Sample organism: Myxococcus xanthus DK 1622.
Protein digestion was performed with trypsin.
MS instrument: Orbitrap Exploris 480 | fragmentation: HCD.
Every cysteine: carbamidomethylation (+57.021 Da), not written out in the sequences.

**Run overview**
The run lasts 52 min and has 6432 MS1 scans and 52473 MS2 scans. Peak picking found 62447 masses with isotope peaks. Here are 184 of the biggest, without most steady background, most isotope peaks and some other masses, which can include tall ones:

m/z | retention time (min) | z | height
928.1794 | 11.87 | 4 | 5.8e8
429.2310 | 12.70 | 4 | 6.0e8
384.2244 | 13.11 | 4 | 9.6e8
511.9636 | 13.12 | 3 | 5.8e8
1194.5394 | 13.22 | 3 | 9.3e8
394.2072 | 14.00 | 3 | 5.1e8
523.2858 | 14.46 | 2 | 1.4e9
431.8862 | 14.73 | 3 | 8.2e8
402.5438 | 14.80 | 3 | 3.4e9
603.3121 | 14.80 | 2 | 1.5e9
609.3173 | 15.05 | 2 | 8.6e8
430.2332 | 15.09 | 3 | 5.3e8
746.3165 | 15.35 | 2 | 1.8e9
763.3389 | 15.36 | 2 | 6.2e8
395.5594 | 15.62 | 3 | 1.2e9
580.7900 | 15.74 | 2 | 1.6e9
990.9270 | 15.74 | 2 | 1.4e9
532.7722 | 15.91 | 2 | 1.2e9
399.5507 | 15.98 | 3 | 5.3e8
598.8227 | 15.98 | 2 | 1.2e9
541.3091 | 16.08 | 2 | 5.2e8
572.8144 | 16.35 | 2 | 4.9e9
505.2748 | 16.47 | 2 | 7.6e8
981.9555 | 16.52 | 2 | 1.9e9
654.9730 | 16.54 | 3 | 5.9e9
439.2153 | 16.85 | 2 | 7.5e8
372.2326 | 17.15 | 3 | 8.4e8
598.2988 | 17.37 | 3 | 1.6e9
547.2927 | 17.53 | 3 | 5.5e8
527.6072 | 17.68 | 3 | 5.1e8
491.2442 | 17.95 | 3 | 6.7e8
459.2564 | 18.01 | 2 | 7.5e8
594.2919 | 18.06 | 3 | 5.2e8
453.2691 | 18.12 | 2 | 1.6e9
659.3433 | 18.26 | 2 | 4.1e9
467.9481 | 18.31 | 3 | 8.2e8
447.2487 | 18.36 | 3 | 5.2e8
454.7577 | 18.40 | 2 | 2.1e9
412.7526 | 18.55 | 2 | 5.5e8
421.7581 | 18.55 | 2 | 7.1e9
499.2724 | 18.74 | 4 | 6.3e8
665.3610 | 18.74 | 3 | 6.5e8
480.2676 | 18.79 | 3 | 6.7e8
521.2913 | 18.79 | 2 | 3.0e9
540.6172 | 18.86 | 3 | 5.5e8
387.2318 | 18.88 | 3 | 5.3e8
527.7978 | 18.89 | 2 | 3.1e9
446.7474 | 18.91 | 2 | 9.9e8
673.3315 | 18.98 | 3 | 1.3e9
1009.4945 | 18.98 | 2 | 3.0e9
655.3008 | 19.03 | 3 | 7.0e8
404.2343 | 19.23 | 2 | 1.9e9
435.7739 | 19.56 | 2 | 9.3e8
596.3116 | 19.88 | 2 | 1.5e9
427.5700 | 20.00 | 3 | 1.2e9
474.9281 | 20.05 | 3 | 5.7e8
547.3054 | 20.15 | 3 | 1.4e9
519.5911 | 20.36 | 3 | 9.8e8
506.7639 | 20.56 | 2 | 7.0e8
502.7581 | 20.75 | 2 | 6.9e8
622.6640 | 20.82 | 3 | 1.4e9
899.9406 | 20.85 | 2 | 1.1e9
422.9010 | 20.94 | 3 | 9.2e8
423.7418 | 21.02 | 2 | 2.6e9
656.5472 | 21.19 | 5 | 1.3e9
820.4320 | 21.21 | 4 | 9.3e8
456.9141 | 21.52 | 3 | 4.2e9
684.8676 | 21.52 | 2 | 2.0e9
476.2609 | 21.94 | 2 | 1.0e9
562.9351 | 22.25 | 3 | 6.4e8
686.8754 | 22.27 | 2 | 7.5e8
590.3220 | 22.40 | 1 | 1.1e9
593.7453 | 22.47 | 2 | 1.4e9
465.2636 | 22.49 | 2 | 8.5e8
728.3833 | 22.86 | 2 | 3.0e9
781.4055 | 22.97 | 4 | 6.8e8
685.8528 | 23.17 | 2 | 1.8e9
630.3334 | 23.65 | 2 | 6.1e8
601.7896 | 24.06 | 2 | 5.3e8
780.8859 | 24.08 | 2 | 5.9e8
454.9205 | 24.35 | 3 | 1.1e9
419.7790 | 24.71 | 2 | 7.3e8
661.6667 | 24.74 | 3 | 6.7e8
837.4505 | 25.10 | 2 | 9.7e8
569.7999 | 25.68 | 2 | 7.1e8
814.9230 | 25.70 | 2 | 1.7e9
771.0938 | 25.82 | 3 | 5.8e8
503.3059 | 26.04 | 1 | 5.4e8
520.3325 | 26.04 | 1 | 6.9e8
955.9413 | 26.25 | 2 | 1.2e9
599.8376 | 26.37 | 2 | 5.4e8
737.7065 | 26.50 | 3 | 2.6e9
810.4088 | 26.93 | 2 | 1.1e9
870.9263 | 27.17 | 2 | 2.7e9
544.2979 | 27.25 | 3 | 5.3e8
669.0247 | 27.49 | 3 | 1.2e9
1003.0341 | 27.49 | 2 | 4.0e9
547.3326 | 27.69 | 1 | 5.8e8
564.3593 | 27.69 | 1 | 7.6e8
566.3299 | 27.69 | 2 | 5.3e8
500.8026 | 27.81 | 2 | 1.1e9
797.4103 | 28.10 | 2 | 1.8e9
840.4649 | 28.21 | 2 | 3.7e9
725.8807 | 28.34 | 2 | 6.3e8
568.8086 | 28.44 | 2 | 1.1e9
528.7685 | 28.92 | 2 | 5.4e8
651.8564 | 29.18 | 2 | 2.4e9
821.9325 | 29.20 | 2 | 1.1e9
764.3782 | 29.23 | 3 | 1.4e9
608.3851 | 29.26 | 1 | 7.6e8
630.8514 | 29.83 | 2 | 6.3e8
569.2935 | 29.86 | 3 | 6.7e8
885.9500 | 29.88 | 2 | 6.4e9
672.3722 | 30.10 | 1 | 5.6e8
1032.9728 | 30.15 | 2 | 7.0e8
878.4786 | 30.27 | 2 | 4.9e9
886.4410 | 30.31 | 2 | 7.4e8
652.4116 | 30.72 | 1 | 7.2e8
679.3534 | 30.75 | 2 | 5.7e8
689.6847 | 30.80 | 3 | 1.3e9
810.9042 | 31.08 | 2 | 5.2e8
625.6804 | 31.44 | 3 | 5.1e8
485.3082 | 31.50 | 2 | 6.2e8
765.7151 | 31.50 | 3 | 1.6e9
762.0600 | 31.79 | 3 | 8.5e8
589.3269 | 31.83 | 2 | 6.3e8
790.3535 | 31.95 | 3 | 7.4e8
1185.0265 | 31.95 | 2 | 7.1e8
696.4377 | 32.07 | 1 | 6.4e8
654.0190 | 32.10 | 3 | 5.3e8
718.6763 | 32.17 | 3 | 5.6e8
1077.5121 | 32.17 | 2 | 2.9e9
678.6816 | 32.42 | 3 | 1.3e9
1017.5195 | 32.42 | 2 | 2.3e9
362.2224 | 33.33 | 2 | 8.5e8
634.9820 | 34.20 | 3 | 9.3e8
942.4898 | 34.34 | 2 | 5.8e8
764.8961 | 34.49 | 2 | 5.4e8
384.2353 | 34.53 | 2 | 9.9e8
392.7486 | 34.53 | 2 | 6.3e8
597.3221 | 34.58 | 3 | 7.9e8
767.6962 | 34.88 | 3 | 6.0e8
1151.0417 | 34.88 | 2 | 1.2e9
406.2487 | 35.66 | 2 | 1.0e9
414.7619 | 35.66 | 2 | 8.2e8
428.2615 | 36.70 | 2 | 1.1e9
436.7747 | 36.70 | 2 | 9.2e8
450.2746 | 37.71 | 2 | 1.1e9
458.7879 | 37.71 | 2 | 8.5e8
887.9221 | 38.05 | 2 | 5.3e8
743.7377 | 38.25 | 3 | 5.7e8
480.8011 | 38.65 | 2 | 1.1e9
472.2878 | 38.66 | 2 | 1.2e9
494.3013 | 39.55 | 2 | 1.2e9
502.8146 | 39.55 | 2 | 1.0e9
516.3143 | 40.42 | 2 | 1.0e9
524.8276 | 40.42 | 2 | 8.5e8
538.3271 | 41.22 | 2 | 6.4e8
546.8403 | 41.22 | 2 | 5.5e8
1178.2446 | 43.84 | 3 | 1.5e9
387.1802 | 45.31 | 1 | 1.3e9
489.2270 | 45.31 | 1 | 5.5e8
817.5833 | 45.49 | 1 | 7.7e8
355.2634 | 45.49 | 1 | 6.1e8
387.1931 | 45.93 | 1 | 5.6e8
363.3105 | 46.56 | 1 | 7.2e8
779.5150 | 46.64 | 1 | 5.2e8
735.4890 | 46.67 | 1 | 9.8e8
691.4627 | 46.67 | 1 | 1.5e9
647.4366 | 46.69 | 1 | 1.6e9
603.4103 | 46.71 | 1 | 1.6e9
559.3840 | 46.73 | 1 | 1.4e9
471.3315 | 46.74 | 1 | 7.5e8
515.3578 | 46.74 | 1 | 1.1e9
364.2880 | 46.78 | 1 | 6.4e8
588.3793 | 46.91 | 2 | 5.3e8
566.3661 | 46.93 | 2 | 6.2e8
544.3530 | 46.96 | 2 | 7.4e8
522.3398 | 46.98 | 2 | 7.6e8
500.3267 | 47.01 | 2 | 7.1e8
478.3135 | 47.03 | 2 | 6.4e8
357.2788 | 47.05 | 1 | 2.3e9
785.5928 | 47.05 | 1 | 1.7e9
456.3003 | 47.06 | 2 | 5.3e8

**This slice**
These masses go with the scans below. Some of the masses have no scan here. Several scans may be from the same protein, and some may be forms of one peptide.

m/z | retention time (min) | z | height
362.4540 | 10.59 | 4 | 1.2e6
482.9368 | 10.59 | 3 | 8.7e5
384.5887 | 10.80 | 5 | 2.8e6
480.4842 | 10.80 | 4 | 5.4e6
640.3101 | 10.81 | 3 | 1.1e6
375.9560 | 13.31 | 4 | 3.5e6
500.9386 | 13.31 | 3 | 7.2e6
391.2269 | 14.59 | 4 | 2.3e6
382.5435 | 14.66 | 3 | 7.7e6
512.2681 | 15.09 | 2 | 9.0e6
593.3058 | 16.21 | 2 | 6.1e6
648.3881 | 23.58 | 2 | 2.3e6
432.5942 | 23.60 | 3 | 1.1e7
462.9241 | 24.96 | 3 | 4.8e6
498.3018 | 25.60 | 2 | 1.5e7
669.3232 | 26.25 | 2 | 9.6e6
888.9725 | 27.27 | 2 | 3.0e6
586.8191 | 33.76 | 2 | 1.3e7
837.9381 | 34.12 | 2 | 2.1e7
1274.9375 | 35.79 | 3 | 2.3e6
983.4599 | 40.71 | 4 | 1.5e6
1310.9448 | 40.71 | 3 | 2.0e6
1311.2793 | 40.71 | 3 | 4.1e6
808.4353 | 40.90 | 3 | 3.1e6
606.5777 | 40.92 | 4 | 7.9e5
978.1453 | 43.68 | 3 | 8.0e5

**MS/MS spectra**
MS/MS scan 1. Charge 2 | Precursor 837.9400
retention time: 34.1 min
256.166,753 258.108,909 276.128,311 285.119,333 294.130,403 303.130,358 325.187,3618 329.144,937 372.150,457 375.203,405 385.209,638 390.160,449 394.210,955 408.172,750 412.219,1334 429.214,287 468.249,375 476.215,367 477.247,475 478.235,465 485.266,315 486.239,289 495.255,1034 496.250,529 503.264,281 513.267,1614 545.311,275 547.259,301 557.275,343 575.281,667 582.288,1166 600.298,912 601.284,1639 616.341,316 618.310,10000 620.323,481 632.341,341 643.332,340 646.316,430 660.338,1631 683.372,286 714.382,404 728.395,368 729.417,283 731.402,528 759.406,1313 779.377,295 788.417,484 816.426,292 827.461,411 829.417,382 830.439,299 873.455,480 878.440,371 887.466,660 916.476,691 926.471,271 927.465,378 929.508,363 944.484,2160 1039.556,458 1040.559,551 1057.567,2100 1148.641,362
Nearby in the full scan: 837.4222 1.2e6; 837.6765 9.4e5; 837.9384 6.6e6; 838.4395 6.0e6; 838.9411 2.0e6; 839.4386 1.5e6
Peptide candidates:
1. ALAEQFVQGLPLNSTS - near certain, 99%
Ion assignments: 256.166 b3; 258.108 EQ internal; 285.119 NST-H2O internal; 294.130 y3; 303.130 NST internal; 325.187 PLN internal; 329.144 AEQ internal; 375.203 QFV internal; 385.209 b4; 390.160 y4-H2O; 408.172 y4; 412.219 PLNS internal; 476.215 AEQF internal; 495.255 b5-H2O; 503.264 QFVQ internal; 513.267 b5; 600.298 y6-H2O; 601.284 y6-NH3; 618.310 y6; 632.341 a6; 660.338 b6; 731.402 y7; 759.406 b7; 788.417 y8; 887.466 b8; 916.476 y9; 926.471 b9-H2O; 927.465 b9-NH3; 944.484 b9; 1039.556 b10-H2O; 1040.559 b10-H2O M+1; 1057.567 b10

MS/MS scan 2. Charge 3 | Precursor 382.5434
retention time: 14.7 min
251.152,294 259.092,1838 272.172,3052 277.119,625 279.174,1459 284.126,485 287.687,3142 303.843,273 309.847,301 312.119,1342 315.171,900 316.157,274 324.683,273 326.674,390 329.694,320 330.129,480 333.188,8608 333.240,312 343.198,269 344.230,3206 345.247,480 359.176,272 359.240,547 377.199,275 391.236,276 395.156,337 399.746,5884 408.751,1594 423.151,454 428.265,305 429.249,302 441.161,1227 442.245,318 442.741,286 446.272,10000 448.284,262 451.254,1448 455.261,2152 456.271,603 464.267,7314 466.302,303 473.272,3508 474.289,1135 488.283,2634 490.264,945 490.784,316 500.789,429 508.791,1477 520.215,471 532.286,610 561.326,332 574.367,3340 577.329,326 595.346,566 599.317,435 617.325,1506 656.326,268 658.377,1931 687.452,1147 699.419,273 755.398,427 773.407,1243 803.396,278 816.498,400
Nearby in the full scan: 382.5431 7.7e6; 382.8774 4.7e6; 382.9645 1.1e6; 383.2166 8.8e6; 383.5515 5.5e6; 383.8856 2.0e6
Peptide candidates:
1. EAEELKLSAR - near certain, 99%
Ion assignments: 259.092 EE internal; 279.174 y5-NH3++; 287.687 y5++; 312.119 b3-H2O; 330.129 b3; 333.188 y3; 344.230 y6++; 399.746 y7-H2O++; 408.751 y7++; 428.265 y4-H2O; 429.249 y4-NH3; 441.161 b4-H2O; 446.272 y4; 464.267 y8-H2O++; 473.272 y8++; 508.791 y9++; 574.367 y5; 687.452 y6; 816.498 y7
Looks chimeric with: FVKDPSEVVK (3+), giving 345.247 y3; 474.289 y4; 490.264 b4; 561.326 y5; 658.377 y6; 773.407 y7; 803.396 b7

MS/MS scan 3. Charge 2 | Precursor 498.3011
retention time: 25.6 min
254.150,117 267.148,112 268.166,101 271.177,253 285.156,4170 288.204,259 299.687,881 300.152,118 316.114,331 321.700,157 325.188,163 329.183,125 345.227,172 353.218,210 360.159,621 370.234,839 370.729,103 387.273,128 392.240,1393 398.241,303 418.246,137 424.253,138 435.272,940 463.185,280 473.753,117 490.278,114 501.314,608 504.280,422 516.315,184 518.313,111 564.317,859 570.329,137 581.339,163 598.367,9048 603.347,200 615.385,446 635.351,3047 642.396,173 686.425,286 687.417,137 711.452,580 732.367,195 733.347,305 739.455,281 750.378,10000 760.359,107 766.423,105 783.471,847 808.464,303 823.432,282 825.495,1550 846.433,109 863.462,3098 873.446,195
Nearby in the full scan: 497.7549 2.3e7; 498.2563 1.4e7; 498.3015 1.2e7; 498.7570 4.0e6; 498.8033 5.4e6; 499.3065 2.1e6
Peptide candidates:
1. GINLPGVAVR - near certain, 99%
Ion assignments: 254.150 PGV internal; 267.148 b3-H2O; 268.166 LPG internal; 285.156 b3; 299.687 y6++; 325.188 NLP internal; 345.227 y3; 398.241 b4; 424.253 PGVAV internal; 501.314 y5; 581.339 y6-NH3; 598.367 y6; 711.452 y7; 808.464 y8-NH3; 825.495 y8
Looks chimeric with: MLDAEFIR (2+), giving 288.204 y2; 360.159 b3; 435.272 y3; 564.317 y4; 635.351 y5; 750.378 y6; 863.462 y7

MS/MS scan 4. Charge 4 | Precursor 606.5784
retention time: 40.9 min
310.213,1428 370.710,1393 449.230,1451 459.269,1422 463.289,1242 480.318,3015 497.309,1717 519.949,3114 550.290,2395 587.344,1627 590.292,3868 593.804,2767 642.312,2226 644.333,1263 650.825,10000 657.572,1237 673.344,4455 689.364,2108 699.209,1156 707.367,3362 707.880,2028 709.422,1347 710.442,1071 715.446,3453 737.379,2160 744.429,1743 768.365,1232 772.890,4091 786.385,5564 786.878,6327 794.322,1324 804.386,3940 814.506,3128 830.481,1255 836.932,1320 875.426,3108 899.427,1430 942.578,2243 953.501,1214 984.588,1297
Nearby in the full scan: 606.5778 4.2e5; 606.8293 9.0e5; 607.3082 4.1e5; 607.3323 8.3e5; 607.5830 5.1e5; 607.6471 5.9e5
Peptide candidates:
1. GLPVIVATQMLNSMIDNPRPTR - very likely, 90%
Ion assignments: 310.213 LPV internal; 370.710 y6++; 480.318 b5; 550.290 y9++; 593.804 y10++; 642.312 y11-NH3++; 650.825 y11++; 707.367 y12++; 772.890 y13++

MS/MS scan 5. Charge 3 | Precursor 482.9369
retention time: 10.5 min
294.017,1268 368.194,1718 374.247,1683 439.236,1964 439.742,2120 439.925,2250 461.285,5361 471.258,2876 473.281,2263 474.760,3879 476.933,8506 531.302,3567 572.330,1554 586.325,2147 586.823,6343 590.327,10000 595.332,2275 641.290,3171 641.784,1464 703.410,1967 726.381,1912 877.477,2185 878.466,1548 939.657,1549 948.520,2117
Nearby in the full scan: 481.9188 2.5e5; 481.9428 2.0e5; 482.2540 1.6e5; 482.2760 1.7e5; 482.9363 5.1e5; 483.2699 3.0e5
Peptide candidates:
1. EKQIASSIESAKR - near certain, 99%
Ion assignments: 368.194 b3-H2O; 374.247 y3; 439.236 y8++; 439.925 y12+++; 461.285 y4; 474.760 y9++; 476.933 prec-H2O+++; 531.302 y10++; 586.325 y11-H2O++; 586.823 y11-NH3++; 590.327 y5; 595.332 y11++; 703.410 y6; 726.381 b7-H2O; 877.477 y8; 948.520 y9

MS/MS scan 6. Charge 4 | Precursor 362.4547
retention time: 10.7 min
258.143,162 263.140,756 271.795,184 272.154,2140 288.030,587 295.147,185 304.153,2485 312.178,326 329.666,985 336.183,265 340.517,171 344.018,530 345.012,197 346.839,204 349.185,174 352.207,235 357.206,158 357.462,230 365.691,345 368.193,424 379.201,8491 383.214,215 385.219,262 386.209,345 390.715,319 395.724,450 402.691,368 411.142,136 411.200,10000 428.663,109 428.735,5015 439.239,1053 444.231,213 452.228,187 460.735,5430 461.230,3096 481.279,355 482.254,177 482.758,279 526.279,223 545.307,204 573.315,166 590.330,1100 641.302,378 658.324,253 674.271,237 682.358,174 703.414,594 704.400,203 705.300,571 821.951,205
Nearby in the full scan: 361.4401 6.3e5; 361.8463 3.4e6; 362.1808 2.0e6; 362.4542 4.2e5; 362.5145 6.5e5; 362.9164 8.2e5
The same neutral mass as scan 5, at another charge and at about the same time. Shared peaks include scan 5's y5, y6 and y8++.
Peptide candidates:
1. EKQIASSIESAKR - very likely, 90%
Ion assignments: 258.143 b2; 352.207 y6++; 368.193 b3-H2O; 386.209 b3; 395.724 y7++; 439.239 y8++; 481.279 b4-H2O; 482.254 b4-NH3; 590.330 y5; 703.414 y6

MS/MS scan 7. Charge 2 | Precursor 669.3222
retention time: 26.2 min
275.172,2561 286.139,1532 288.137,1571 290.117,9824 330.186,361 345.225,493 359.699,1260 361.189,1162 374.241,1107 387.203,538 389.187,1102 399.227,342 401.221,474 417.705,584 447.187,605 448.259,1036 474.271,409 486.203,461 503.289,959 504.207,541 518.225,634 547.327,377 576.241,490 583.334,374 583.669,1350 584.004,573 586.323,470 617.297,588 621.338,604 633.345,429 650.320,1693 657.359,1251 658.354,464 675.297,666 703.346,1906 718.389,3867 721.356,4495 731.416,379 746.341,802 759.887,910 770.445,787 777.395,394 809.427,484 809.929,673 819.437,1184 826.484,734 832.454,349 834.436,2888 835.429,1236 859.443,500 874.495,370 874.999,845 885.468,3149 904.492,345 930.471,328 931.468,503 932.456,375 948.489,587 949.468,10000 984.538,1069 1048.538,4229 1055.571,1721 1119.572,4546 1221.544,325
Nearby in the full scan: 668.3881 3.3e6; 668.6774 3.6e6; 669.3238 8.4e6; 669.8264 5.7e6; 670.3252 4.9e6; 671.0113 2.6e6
Peptide candidates:
1. SMAVDLAM(ox)EVAGK - very likely, 90%
Ion assignments: 275.172 y3; 286.139 AVD internal; 290.117 b3; 361.189 a4; 374.241 y4; 389.187 b4; 399.227 AVDL internal; 486.203 b5-H2O; 503.289 y5; 504.207 b5; 586.323 y6-CH4SO; 617.297 b6; 650.320 y6; 657.359 y7-CH4SO; 703.346 y7-H2O; 721.356 y7; 770.445 y8-CH4SO; 834.436 y8; 885.468 y9-CH4SO; 931.468 y9-H2O; 949.468 y9; 984.538 y10-CH4SO; 1048.538 y10; 1055.571 y11-CH4SO; 1119.572 y11

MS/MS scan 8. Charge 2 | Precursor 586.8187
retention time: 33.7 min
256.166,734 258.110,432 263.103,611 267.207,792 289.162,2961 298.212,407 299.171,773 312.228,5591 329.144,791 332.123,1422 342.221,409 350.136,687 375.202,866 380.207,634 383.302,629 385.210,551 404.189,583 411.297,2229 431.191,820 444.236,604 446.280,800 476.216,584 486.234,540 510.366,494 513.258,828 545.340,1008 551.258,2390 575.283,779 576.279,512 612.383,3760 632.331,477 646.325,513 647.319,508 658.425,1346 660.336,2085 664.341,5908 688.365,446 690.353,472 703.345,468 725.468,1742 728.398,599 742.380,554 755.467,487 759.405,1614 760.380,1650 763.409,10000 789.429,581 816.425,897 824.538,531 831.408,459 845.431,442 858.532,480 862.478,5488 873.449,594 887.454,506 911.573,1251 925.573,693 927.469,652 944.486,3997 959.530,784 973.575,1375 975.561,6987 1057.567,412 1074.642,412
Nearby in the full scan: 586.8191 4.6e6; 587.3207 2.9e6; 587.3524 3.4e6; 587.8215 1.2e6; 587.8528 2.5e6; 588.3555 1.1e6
Against scan 1, the neutral mass is about 502.24 Da lighter. The peaks in common include that scan's b3, b4, b6, b7, b8, b9 and b10.
Peptide candidates:
1. ALAEQFVQGLP - very likely, 90%
Ion assignments: 256.166 b3; 385.210 b4; 660.336 b6; 742.380 b7-NH3; 759.405 b7; 887.454 b8; 927.469 b9-NH3; 944.486 b9; 1057.567 b10

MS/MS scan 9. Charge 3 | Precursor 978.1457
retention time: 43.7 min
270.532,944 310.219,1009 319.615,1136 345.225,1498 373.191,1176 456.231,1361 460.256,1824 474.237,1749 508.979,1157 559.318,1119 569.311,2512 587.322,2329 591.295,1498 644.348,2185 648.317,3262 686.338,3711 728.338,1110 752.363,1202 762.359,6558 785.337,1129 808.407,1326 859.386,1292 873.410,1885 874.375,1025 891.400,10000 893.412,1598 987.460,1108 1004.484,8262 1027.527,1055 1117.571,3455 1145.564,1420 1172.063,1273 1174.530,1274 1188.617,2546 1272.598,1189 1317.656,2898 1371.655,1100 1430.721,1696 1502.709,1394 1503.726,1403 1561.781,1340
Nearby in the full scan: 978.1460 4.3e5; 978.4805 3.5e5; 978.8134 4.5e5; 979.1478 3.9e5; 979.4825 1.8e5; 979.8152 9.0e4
Peptide candidates:
1. IVCTLGPASQSQEMLEALLENGMDVAR - near certain, 99%
Ion assignments: 345.225 y3; 373.191 b3; 456.231 b4-H2O; 460.256 y4; 474.237 b4; 569.311 b5-H2O; 587.322 b5; 591.295 y5; 644.348 b6; 648.317 y6; 762.359 y7; 874.375 y8-NH3; 891.400 y8; 987.460 y9-NH3; 1004.484 y9; 1027.527 b10; 1117.571 y10; 1188.617 y11; 1317.656 y12; 1371.655 b13; 1430.721 y13; 1502.709 b14; 1561.781 y14

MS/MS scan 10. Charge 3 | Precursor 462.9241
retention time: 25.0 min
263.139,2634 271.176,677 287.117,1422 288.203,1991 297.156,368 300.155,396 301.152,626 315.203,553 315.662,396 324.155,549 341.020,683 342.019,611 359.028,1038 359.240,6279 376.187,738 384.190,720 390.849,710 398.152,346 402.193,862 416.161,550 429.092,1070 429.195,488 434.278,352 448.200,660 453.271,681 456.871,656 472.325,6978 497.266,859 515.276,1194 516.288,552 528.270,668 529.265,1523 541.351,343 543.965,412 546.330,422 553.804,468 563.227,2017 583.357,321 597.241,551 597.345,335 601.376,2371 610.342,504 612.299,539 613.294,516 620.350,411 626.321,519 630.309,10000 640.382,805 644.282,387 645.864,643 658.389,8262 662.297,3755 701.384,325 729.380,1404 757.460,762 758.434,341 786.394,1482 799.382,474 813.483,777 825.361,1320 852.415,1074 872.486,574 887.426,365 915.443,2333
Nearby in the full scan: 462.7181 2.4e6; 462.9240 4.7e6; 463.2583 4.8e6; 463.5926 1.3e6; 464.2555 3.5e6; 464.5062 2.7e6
Peptide candidates:
1. KGDTLDVGELALR - near certain, 99%
Ion assignments: 271.176 y2-NH3; 288.203 y2; 300.155 GEL internal; 301.152 b3; 315.662 b6++; 359.240 y3; 384.190 b4-H2O; 402.193 b4; 472.325 y4; 497.266 b5-H2O; 515.276 b5; 583.357 y5-H2O; 612.299 b6-H2O; 630.309 b6; 640.382 y6-H2O; 658.389 y6; 701.384 a7; 729.380 b7; 757.460 y7; 786.394 b8; 872.486 y8; 915.443 b9

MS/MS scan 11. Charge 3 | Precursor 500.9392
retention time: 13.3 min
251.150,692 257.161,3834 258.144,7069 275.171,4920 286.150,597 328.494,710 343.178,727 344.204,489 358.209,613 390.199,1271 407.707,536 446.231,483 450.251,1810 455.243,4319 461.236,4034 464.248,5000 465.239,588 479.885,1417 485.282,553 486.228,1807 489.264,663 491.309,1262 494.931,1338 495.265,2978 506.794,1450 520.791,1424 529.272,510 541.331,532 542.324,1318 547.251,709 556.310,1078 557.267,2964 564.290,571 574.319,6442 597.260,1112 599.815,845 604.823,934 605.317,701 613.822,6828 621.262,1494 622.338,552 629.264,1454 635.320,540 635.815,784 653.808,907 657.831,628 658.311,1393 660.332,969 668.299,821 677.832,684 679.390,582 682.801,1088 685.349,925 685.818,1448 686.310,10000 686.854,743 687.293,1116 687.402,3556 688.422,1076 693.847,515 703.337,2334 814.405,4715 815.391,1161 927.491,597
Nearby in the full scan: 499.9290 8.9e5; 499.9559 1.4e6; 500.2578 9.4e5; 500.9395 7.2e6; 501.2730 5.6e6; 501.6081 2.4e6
Peptide candidates:
1. ERAEAEKLLADQK - near certain, 99%
Ion assignments: 257.161 y2-H2O; 258.144 y2-NH3; 275.171 y2; 286.150 b2; 344.204 y6++; 390.199 y3; 407.707 b7++; 455.243 b8-H2O++; 461.236 y4; 464.248 b8++; 486.228 b4; 494.931 prec-H2O+++; 495.265 prec-NH3+++; 520.791 b9++; 529.272 a5; 556.310 b10++; 557.267 b5; 574.319 y5; 599.815 y11-NH3++; 604.823 b11-H2O++; 613.822 b11++; 658.311 a6; 668.299 b6-H2O; 686.310 b6; 687.402 y6; 814.405 b7; 927.491 b8

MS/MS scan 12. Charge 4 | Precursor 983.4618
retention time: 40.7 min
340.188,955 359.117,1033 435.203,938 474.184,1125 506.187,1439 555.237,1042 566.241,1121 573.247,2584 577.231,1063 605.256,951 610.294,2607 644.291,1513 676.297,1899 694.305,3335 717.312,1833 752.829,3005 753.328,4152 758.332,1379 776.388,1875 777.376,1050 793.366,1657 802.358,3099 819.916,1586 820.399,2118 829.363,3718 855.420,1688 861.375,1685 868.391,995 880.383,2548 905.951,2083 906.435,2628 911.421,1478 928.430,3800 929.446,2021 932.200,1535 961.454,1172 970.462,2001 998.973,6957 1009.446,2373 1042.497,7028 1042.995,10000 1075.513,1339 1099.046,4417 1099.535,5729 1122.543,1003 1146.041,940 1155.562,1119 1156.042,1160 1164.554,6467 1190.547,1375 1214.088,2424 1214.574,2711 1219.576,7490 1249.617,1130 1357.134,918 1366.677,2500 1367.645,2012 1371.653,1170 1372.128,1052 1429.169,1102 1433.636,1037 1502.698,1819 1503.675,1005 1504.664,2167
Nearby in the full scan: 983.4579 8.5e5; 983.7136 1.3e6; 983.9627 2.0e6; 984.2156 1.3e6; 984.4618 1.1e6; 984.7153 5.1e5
Peptide candidates:
1. AEASDVANAVFDGADAVMLSGETASGKFPIESVQMMER - near certain, 99%
Ion assignments: 340.188 PIE internal; 435.203 y3; 474.184 b5; 555.237 b6-H2O; 566.241 y4; 573.247 b6; 610.294 y10++; 644.291 b7; 676.297 y5-H2O; 694.305 y5; 758.332 b8; 776.388 y13++; 793.366 y6; 819.916 y14++; 829.363 b9; 855.420 y15++; 905.951 y16++; 911.421 b10-NH3; 928.430 b10; 961.454 y17-H2O++; 970.462 y17++; 998.973 y18++; 1009.446 y8; 1042.497 y19++; 1042.995 y19++ M+1; 1075.513 b11; 1099.046 y20++; 1122.543 y9; 1155.562 y21-H2O++; 1156.042 y21-NH3++; 1164.554 y21++; 1190.547 b12; 1214.088 y22++; 1219.576 y10; 1249.617 y23++; 1433.636 b15; 1504.664 b16

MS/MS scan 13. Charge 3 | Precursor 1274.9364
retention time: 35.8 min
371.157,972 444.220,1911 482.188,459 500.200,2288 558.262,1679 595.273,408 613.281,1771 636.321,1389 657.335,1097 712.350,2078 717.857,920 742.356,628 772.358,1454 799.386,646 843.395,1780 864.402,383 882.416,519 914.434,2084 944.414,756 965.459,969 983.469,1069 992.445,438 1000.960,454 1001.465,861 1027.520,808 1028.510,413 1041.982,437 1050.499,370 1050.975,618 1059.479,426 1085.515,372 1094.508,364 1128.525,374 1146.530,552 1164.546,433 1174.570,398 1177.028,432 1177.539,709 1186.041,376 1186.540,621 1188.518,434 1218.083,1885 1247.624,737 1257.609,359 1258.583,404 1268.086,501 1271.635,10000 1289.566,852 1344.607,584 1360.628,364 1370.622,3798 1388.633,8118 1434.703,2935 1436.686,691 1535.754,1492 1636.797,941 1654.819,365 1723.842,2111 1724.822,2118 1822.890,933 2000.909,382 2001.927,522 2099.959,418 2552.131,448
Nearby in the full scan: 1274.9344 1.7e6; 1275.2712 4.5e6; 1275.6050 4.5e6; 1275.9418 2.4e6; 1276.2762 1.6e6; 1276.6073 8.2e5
Peptide candidates:
1. EGGTFHITTDETVPGTDEIVSTTYPFLAADVNPGDR - near certain, 99%
Ion assignments: 371.157 PGTD internal; 444.220 y4; 500.200 PGTDE internal; 558.262 y5; 613.281 PGTDEI internal; 636.321 y12++; 657.335 y6; 717.857 y13++; 742.356 b7; 772.358 y7; 843.395 b8; 914.434 y9; 944.414 b18++; 1000.960 b19++; 1001.465 b19++ M+1; 1027.520 y10; 1050.499 b20++; 1059.479 b10; 1174.570 y11; 1186.041 b23-H2O++; 1186.540 b23-H2O++ M+1; 1188.518 b11; 1218.083 y23++; 1271.635 y12; 1289.566 b12; 1370.622 b13-H2O; 1388.633 b13; 1434.703 y13; 1535.754 y14; 1636.797 y15; 1723.842 y16; 1822.890 y17; 2000.909 b19; 2001.927 b19 M+1; 2099.959 b20; 2552.131 b24

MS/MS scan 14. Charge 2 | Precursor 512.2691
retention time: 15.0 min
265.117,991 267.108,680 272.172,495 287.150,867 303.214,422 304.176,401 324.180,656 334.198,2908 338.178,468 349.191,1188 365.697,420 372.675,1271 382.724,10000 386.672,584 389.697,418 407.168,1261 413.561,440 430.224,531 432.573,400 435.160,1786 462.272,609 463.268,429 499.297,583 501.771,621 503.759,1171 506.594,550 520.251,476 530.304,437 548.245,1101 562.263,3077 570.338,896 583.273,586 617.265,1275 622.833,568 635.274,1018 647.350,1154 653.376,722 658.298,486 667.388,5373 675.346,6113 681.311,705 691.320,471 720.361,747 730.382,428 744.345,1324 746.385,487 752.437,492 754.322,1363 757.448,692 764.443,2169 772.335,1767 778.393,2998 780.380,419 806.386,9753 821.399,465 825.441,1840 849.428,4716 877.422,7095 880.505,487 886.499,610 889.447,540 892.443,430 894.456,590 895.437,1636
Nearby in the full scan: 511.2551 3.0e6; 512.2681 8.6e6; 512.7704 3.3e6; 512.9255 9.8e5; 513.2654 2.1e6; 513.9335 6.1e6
Peptide candidates:
1. FREELMAK - near certain, 98%
Ion assignments: 287.150 b2-NH3; 304.176 b2; 338.178 b5++; 349.191 y3; 430.224 y7-NH3++; 462.272 y4; 503.759 prec-NH3++; 562.263 b4; 647.350 a5; 675.346 b5; 720.361 y6; 778.393 a6; 806.386 b6; 849.428 a7; 877.422 b7

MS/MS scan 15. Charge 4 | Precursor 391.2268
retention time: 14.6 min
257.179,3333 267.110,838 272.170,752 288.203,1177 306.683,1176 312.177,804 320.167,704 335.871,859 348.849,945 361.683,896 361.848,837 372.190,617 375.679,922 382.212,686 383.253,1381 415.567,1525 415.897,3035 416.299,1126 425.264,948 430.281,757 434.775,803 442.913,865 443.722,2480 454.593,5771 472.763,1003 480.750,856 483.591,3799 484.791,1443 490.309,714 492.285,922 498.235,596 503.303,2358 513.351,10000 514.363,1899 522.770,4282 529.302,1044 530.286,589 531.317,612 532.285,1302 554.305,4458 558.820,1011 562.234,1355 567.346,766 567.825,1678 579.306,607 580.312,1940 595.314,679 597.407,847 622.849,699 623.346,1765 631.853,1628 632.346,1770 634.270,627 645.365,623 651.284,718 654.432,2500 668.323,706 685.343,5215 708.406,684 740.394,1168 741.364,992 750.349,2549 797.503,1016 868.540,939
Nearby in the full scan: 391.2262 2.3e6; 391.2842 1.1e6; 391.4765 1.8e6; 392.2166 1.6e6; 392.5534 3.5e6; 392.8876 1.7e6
Peptide candidates:
1. SLVQEHAGQVPLKR - near certain, 99%
Ion assignments: 257.179 y4++; 335.871 y9+++; 382.212 GQVP internal; 416.299 y3; 434.775 y8++; 454.593 y12+++; 492.285 y13+++; 503.303 y9++; 513.351 y4; 558.820 y10-H2O++; 567.825 y10++; 622.849 y11-H2O++; 623.346 y11-NH3++; 631.853 y11++; 797.503 y7; 868.540 y8

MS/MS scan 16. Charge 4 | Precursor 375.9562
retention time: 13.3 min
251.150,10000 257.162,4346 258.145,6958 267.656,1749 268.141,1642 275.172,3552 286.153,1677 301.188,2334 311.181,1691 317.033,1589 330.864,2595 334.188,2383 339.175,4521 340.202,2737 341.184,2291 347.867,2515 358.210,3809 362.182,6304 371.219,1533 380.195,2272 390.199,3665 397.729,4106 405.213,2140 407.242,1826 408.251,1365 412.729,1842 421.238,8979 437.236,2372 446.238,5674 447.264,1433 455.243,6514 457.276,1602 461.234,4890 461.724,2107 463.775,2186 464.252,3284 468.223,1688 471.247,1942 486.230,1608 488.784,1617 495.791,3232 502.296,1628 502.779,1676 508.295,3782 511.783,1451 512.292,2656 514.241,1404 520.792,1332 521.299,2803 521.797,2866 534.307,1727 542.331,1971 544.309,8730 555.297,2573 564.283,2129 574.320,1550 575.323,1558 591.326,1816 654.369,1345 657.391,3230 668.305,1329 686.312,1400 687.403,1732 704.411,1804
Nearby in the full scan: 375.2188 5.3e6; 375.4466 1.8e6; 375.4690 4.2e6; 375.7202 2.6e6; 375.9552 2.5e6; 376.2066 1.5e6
The same neutral mass as scan 11, at another charge and at about the same time. Shared peaks include that scan's b6, b8++, b9++, y2, y3, y4, y5 and y6.
Peptide candidates:
1. ERAEAEKLLADQK - near certain, 99%
Ion assignments: 257.162 y2-H2O; 258.145 y2-NH3; 268.141 b2-H2O; 275.172 y2; 286.153 b2; 339.175 b3-H2O; 390.199 y3; 408.251 y7++; 455.243 b8-H2O++; 461.234 y4; 463.775 y8-H2O++; 464.252 b8++; 468.223 b4-H2O; 486.230 b4; 508.295 y9++; 511.783 b9-H2O++; 520.792 b9++; 574.320 y5; 668.305 b6-H2O; 686.312 b6; 687.403 y6
Looks chimeric with: HLEKPVHISVNPK (4+), giving 251.150 b2; 358.210 y3; 380.195 b3; 457.276 y4; 544.309 y5; 657.391 y6; 704.411 b6

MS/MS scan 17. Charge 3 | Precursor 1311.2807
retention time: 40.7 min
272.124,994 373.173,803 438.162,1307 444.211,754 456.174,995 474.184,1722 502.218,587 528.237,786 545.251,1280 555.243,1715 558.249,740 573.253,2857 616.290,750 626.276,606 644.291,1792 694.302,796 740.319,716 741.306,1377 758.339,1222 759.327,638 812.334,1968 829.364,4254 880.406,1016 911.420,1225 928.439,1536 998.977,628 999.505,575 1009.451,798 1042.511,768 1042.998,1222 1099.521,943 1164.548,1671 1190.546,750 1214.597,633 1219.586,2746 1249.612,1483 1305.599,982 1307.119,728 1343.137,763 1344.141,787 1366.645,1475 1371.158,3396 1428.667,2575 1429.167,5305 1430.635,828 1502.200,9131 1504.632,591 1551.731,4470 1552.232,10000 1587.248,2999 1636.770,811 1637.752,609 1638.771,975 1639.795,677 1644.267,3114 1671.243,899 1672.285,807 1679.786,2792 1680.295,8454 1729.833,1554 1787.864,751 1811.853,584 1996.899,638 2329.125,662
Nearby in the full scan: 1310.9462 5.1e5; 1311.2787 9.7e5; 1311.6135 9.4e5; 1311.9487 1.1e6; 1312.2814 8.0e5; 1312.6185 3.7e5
Peptide candidates:
1. AEASDVANAVFDGADAVMLSGETASGKFPIESVQMMER as its M+1 isotope - near certain, 99%
Ion assignments: 272.124 b3; 373.173 ASDV internal; 444.211 ESVQ internal; 456.174 b5-H2O; 474.184 b5; 555.243 b6-H2O; 573.253 b6; 616.290 a7; 626.276 b7-H2O; 644.291 b7; 694.302 y5; 740.319 b8-H2O; 741.306 b8-NH3; 758.339 b8; 812.334 b9-NH3; 829.364 b9; 880.406 y7; 911.420 b10-NH3; 928.439 b10; 998.977 y18++; 1009.451 y8; 1042.511 y19++; 1164.548 y21++; 1190.546 b12; 1219.586 y10; 1249.612 y23++; 1307.119 y24++; 1366.645 y11; 1371.158 y26++; 1428.667 y27++; 1429.167 y27++ M+1; 1502.200 y28++; 1504.632 b16; 1551.731 y29++; 1552.232 y29++ M+1; 1587.248 y30++; 1638.771 y14; 1644.267 y31++; 1679.786 y32++; 1680.295 y32++ M+1

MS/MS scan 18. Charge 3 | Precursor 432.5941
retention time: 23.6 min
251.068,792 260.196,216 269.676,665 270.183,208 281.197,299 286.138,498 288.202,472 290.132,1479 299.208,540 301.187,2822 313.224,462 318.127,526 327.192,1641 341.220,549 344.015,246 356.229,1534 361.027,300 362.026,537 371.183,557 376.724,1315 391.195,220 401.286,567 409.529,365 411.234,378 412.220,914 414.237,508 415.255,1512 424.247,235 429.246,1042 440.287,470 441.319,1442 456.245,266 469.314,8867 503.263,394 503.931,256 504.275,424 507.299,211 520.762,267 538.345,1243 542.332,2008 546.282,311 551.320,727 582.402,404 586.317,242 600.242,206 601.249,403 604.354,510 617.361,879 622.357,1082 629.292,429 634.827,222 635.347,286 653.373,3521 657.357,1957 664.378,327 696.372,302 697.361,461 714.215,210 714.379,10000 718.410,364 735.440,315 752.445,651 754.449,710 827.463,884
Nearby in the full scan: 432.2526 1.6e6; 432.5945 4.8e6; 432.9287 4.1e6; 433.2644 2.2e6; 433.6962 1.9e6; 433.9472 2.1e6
Peptide candidates:
1. KAVGILGDLQGPK - near certain, 99%
Ion assignments: 270.183 VGI internal; 281.197 b3-H2O; 286.138 LGD internal; 299.208 b3; 301.187 y3; 341.220 AVGI internal; 356.229 b4; 411.234 y4-H2O; 412.220 y4-NH3; 414.237 y8++; 429.246 y4; 441.319 a5; 469.314 b5; 542.332 y5; 582.402 b6; 657.357 y6; 696.372 y7-H2O; 714.379 y7; 754.449 b8; 827.463 y8

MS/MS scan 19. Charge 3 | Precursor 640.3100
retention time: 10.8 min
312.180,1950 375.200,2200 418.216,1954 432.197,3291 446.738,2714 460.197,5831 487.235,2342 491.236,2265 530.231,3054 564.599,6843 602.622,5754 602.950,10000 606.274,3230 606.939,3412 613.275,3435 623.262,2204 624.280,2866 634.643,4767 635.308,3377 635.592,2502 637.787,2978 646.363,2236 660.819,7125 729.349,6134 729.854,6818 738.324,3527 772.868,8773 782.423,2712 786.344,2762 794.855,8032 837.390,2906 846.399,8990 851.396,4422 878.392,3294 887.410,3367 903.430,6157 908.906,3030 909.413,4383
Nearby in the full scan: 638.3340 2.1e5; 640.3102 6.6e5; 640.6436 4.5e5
Peptide candidates:
1. LNFSHGSHEQHAENIAK - near certain, 99%
Ion assignments: 375.200 b3; 432.197 b8-NH3++; 446.738 y8-H2O++; 564.599 y15+++; 602.622 y16+++; 634.643 prec-NH3+++; 637.787 b11++; 660.819 y12++; 729.349 y13++; 729.854 y13++ M+1; 772.868 y14++; 782.423 y7; 786.344 b14-NH3++; 794.855 b14++; 837.390 y15-H2O++; 846.399 y15++; 851.396 b15++; 878.392 b16-NH3++; 903.430 y16++

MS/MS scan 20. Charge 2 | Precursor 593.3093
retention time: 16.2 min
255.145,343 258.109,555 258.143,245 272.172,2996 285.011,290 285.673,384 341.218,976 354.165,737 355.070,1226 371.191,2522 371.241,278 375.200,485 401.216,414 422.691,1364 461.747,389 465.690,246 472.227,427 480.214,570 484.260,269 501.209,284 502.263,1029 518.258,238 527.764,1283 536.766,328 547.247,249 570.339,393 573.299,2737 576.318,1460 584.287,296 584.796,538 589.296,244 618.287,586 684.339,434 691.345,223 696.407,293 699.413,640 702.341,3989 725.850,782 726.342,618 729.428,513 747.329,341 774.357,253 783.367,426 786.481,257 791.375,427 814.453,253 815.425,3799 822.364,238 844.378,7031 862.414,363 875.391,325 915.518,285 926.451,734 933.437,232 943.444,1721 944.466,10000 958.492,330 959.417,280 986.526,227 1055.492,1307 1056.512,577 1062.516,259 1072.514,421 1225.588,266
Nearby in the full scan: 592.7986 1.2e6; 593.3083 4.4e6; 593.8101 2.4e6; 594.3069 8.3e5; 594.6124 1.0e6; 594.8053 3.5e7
Peptide candidates:
1. LQELEATEPR - near certain, 99%
Ion assignments: 255.145 y2-NH3; 258.109 QE internal; 272.172 y2; 354.165 b3-NH3; 371.191 b3; 401.216 y3; 502.263 y4; 527.764 y9-H2O++; 536.766 y9++; 573.299 y5; 584.796 prec-NH3++; 702.341 y6; 815.425 y7; 926.451 y8-H2O; 944.466 y8; 1055.492 y9-NH3
Looks chimeric with: VLNPQYGEGKDPGFQK (3+), giving 576.318 y5; 691.345 y6; 1062.516 y10; 1225.588 y11

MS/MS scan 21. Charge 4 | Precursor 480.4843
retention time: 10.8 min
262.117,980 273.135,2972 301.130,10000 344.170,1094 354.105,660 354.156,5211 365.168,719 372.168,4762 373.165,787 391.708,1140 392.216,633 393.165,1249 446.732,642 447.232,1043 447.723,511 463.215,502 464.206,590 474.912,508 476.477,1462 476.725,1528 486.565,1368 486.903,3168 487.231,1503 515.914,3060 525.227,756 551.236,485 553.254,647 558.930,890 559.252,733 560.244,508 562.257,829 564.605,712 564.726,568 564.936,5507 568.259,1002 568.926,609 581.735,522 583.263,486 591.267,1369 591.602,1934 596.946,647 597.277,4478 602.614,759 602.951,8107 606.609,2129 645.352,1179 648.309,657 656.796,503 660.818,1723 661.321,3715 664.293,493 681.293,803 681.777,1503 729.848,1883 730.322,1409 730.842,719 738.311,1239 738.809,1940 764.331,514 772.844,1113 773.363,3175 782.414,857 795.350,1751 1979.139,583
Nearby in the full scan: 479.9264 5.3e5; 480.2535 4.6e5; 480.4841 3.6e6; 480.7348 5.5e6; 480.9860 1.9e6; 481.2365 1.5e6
The same neutral mass as scan 19, in a different charge state and at about the same time. Shared peaks include that scan's y7, y12++, y15+++ and y16+++.
Peptide candidates:
1. LNFSHGSHEQHAENIAK - very likely, 90%
Ion assignments: 391.708 y7++; 446.732 y8-H2O++; 447.232 y8-NH3++; 486.565 y13+++; 560.244 b10-H2O++; 564.605 y15+++; 591.602 b16+++; 602.614 y16+++; 645.352 y6; 660.818 y12++; 664.293 b12-H2O++; 782.414 y7

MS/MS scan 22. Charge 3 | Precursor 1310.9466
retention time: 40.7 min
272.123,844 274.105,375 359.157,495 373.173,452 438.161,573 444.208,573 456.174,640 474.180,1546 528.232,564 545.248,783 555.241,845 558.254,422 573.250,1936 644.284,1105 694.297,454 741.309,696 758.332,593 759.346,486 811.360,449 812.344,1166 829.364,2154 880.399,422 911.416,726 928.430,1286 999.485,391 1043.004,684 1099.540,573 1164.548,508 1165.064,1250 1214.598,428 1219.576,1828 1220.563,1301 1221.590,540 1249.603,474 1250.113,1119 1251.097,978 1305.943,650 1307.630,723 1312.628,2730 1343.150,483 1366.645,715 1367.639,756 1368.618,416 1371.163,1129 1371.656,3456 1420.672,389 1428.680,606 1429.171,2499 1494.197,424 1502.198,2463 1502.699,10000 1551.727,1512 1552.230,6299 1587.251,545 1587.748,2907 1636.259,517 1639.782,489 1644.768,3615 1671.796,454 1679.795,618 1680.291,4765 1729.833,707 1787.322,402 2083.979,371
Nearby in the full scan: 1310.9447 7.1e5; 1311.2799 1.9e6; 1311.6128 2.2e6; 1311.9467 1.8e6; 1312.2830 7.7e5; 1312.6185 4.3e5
The same neutral mass as scan 12, at another charge and at about the same time. Shared peaks include scan 12's b7, b8, b9, b10, y5, y10, y21++ and y23++.
Peptide candidates:
1. AEASDVANAVFDGADAVMLSGETASGKFPIESVQMMER - very likely, 90%
Ion assignments: 272.123 b3; 274.105 ASD internal; 359.157 b4; 373.173 ASDV internal; 444.208 ESVQ internal; 456.174 b5-H2O; 474.180 b5; 555.241 b6-H2O; 573.250 b6; 644.284 b7; 694.297 y5; 741.309 b8-NH3; 758.332 b8; 811.360 b9-H2O; 812.344 b9-NH3; 829.364 b9; 880.399 y7; 911.416 b10-NH3; 928.430 b10; 1164.548 y21++; 1219.576 y10; 1220.563 y35+++; 1249.603 y23++; 1250.113 y23++ M+1; 1366.645 y11; 1367.639 y11 M+1; 1371.163 y26++; 1371.656 y26++ M+1; 1428.680 y27++; 1502.198 y28++; 1551.727 y29++; 1587.251 y30++; 1679.795 y32++; 2083.979 y19

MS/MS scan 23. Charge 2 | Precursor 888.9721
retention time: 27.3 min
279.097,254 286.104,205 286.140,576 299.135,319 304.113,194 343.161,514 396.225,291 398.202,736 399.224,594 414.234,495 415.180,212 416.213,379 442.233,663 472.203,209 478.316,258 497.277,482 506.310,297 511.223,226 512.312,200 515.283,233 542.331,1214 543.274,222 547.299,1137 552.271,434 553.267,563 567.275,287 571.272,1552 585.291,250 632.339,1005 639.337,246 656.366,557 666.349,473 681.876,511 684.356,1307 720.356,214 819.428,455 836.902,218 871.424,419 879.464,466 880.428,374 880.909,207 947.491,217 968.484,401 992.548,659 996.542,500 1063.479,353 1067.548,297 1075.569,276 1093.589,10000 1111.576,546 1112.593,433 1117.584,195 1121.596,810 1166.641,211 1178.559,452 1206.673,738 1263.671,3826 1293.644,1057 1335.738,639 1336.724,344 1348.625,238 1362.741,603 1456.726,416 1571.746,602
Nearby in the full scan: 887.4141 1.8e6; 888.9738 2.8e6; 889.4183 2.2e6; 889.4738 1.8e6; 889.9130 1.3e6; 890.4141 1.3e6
Peptide candidates:
1. GDLGVEIPPEEVPAVQK - very likely, 90%
Ion assignments: 286.140 b3; 343.161 b4; 396.225 PAVQ internal; 399.224 LGVE internal; 414.234 a5; 442.233 b5; 542.331 y5; 543.274 a6; 547.299 y10++; 552.271 PPEEV internal; 553.267 b6-H2O; 571.272 b6; 656.366 a7; 666.349 b7-H2O; 684.356 b7; 996.542 y9; 1093.589 y10; 1206.673 y11

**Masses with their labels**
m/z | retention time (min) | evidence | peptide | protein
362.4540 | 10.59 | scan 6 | EKQIASSIESAKR | atpF
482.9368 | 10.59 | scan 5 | EKQIASSIESAKR | atpF
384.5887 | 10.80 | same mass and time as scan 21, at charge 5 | LNFSHGSHEQHAENIAK | pyk
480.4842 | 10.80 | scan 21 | LNFSHGSHEQHAENIAK | pyk
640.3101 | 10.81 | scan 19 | LNFSHGSHEQHAENIAK | pyk
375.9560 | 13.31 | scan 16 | ERAEAEKLLADQK | atpF
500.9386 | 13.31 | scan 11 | ERAEAEKLLADQK | atpF
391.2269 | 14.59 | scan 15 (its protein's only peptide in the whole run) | SLVQEHAGQVPLKR | nth (rests on one peptide)
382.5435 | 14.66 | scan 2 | EAEELKLSAR | atpF
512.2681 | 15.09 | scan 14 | FREELMAK | atpF
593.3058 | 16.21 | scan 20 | LQELEATEPR | ATP-grasp domain-containing protein (Q1DDX7)
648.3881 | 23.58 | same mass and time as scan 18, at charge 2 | KAVGILGDLQGPK | pyk
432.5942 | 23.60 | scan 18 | KAVGILGDLQGPK | pyk
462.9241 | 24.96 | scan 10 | KGDTLDVGELALR | ATP-grasp domain-containing protein (Q1DDX7)
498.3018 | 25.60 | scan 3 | GINLPGVAVR | pyk
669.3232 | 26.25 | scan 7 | SMAVDLAM(ox)EVAGK | atpF
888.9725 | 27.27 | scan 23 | GDLGVEIPPEEVPAVQK | pyk
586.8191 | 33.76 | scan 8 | ALAEQFVQGLP | atpF
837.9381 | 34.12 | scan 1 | ALAEQFVQGLPLNSTS | atpF
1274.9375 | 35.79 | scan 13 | EGGTFHITTDETVPGTDEIVSTTYPFLAADVNPGDR | pyk
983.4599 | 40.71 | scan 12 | AEASDVANAVFDGADAVMLSGETASGKFPIESVQMMER | pyk
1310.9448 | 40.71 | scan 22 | AEASDVANAVFDGADAVMLSGETASGKFPIESVQMMER | pyk
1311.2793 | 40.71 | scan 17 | AEASDVANAVFDGADAVMLSGETASGKFPIESVQMMER as its M+1 isotope | pyk
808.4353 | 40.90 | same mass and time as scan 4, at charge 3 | GLPVIVATQMLNSMIDNPRPTR | pyk
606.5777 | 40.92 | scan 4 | GLPVIVATQMLNSMIDNPRPTR | pyk
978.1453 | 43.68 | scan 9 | IVCTLGPASQSQEMLEALLENGMDVAR | pyk

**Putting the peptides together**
- Scans 1, 2, 5, 6, 7, 8, 11, 14 and 16: 7 peptides of ATP synthase subunit b (atpF, Q1DF98). These scans cover residues 50-75, 99-106, 110-119, 135-147 and 160-175 of its 184 residues.
- Scans 3, 4, 9, 12, 13, 17, 18, 19, 21, 22 and 23: 8 peptides of Pyruvate kinase (pyk, Q1CYU9). These scans cover residues 6-49, 59-71, 86-121, 157-166, 244-260 and 270-329 of its 477 residues.
- Scans 10 and 20: 2 peptides of ATP-grasp domain-containing protein (MXAN_0885, Q1DDX7). These scans cover residues 139-151 and 280-289 of its 310 residues.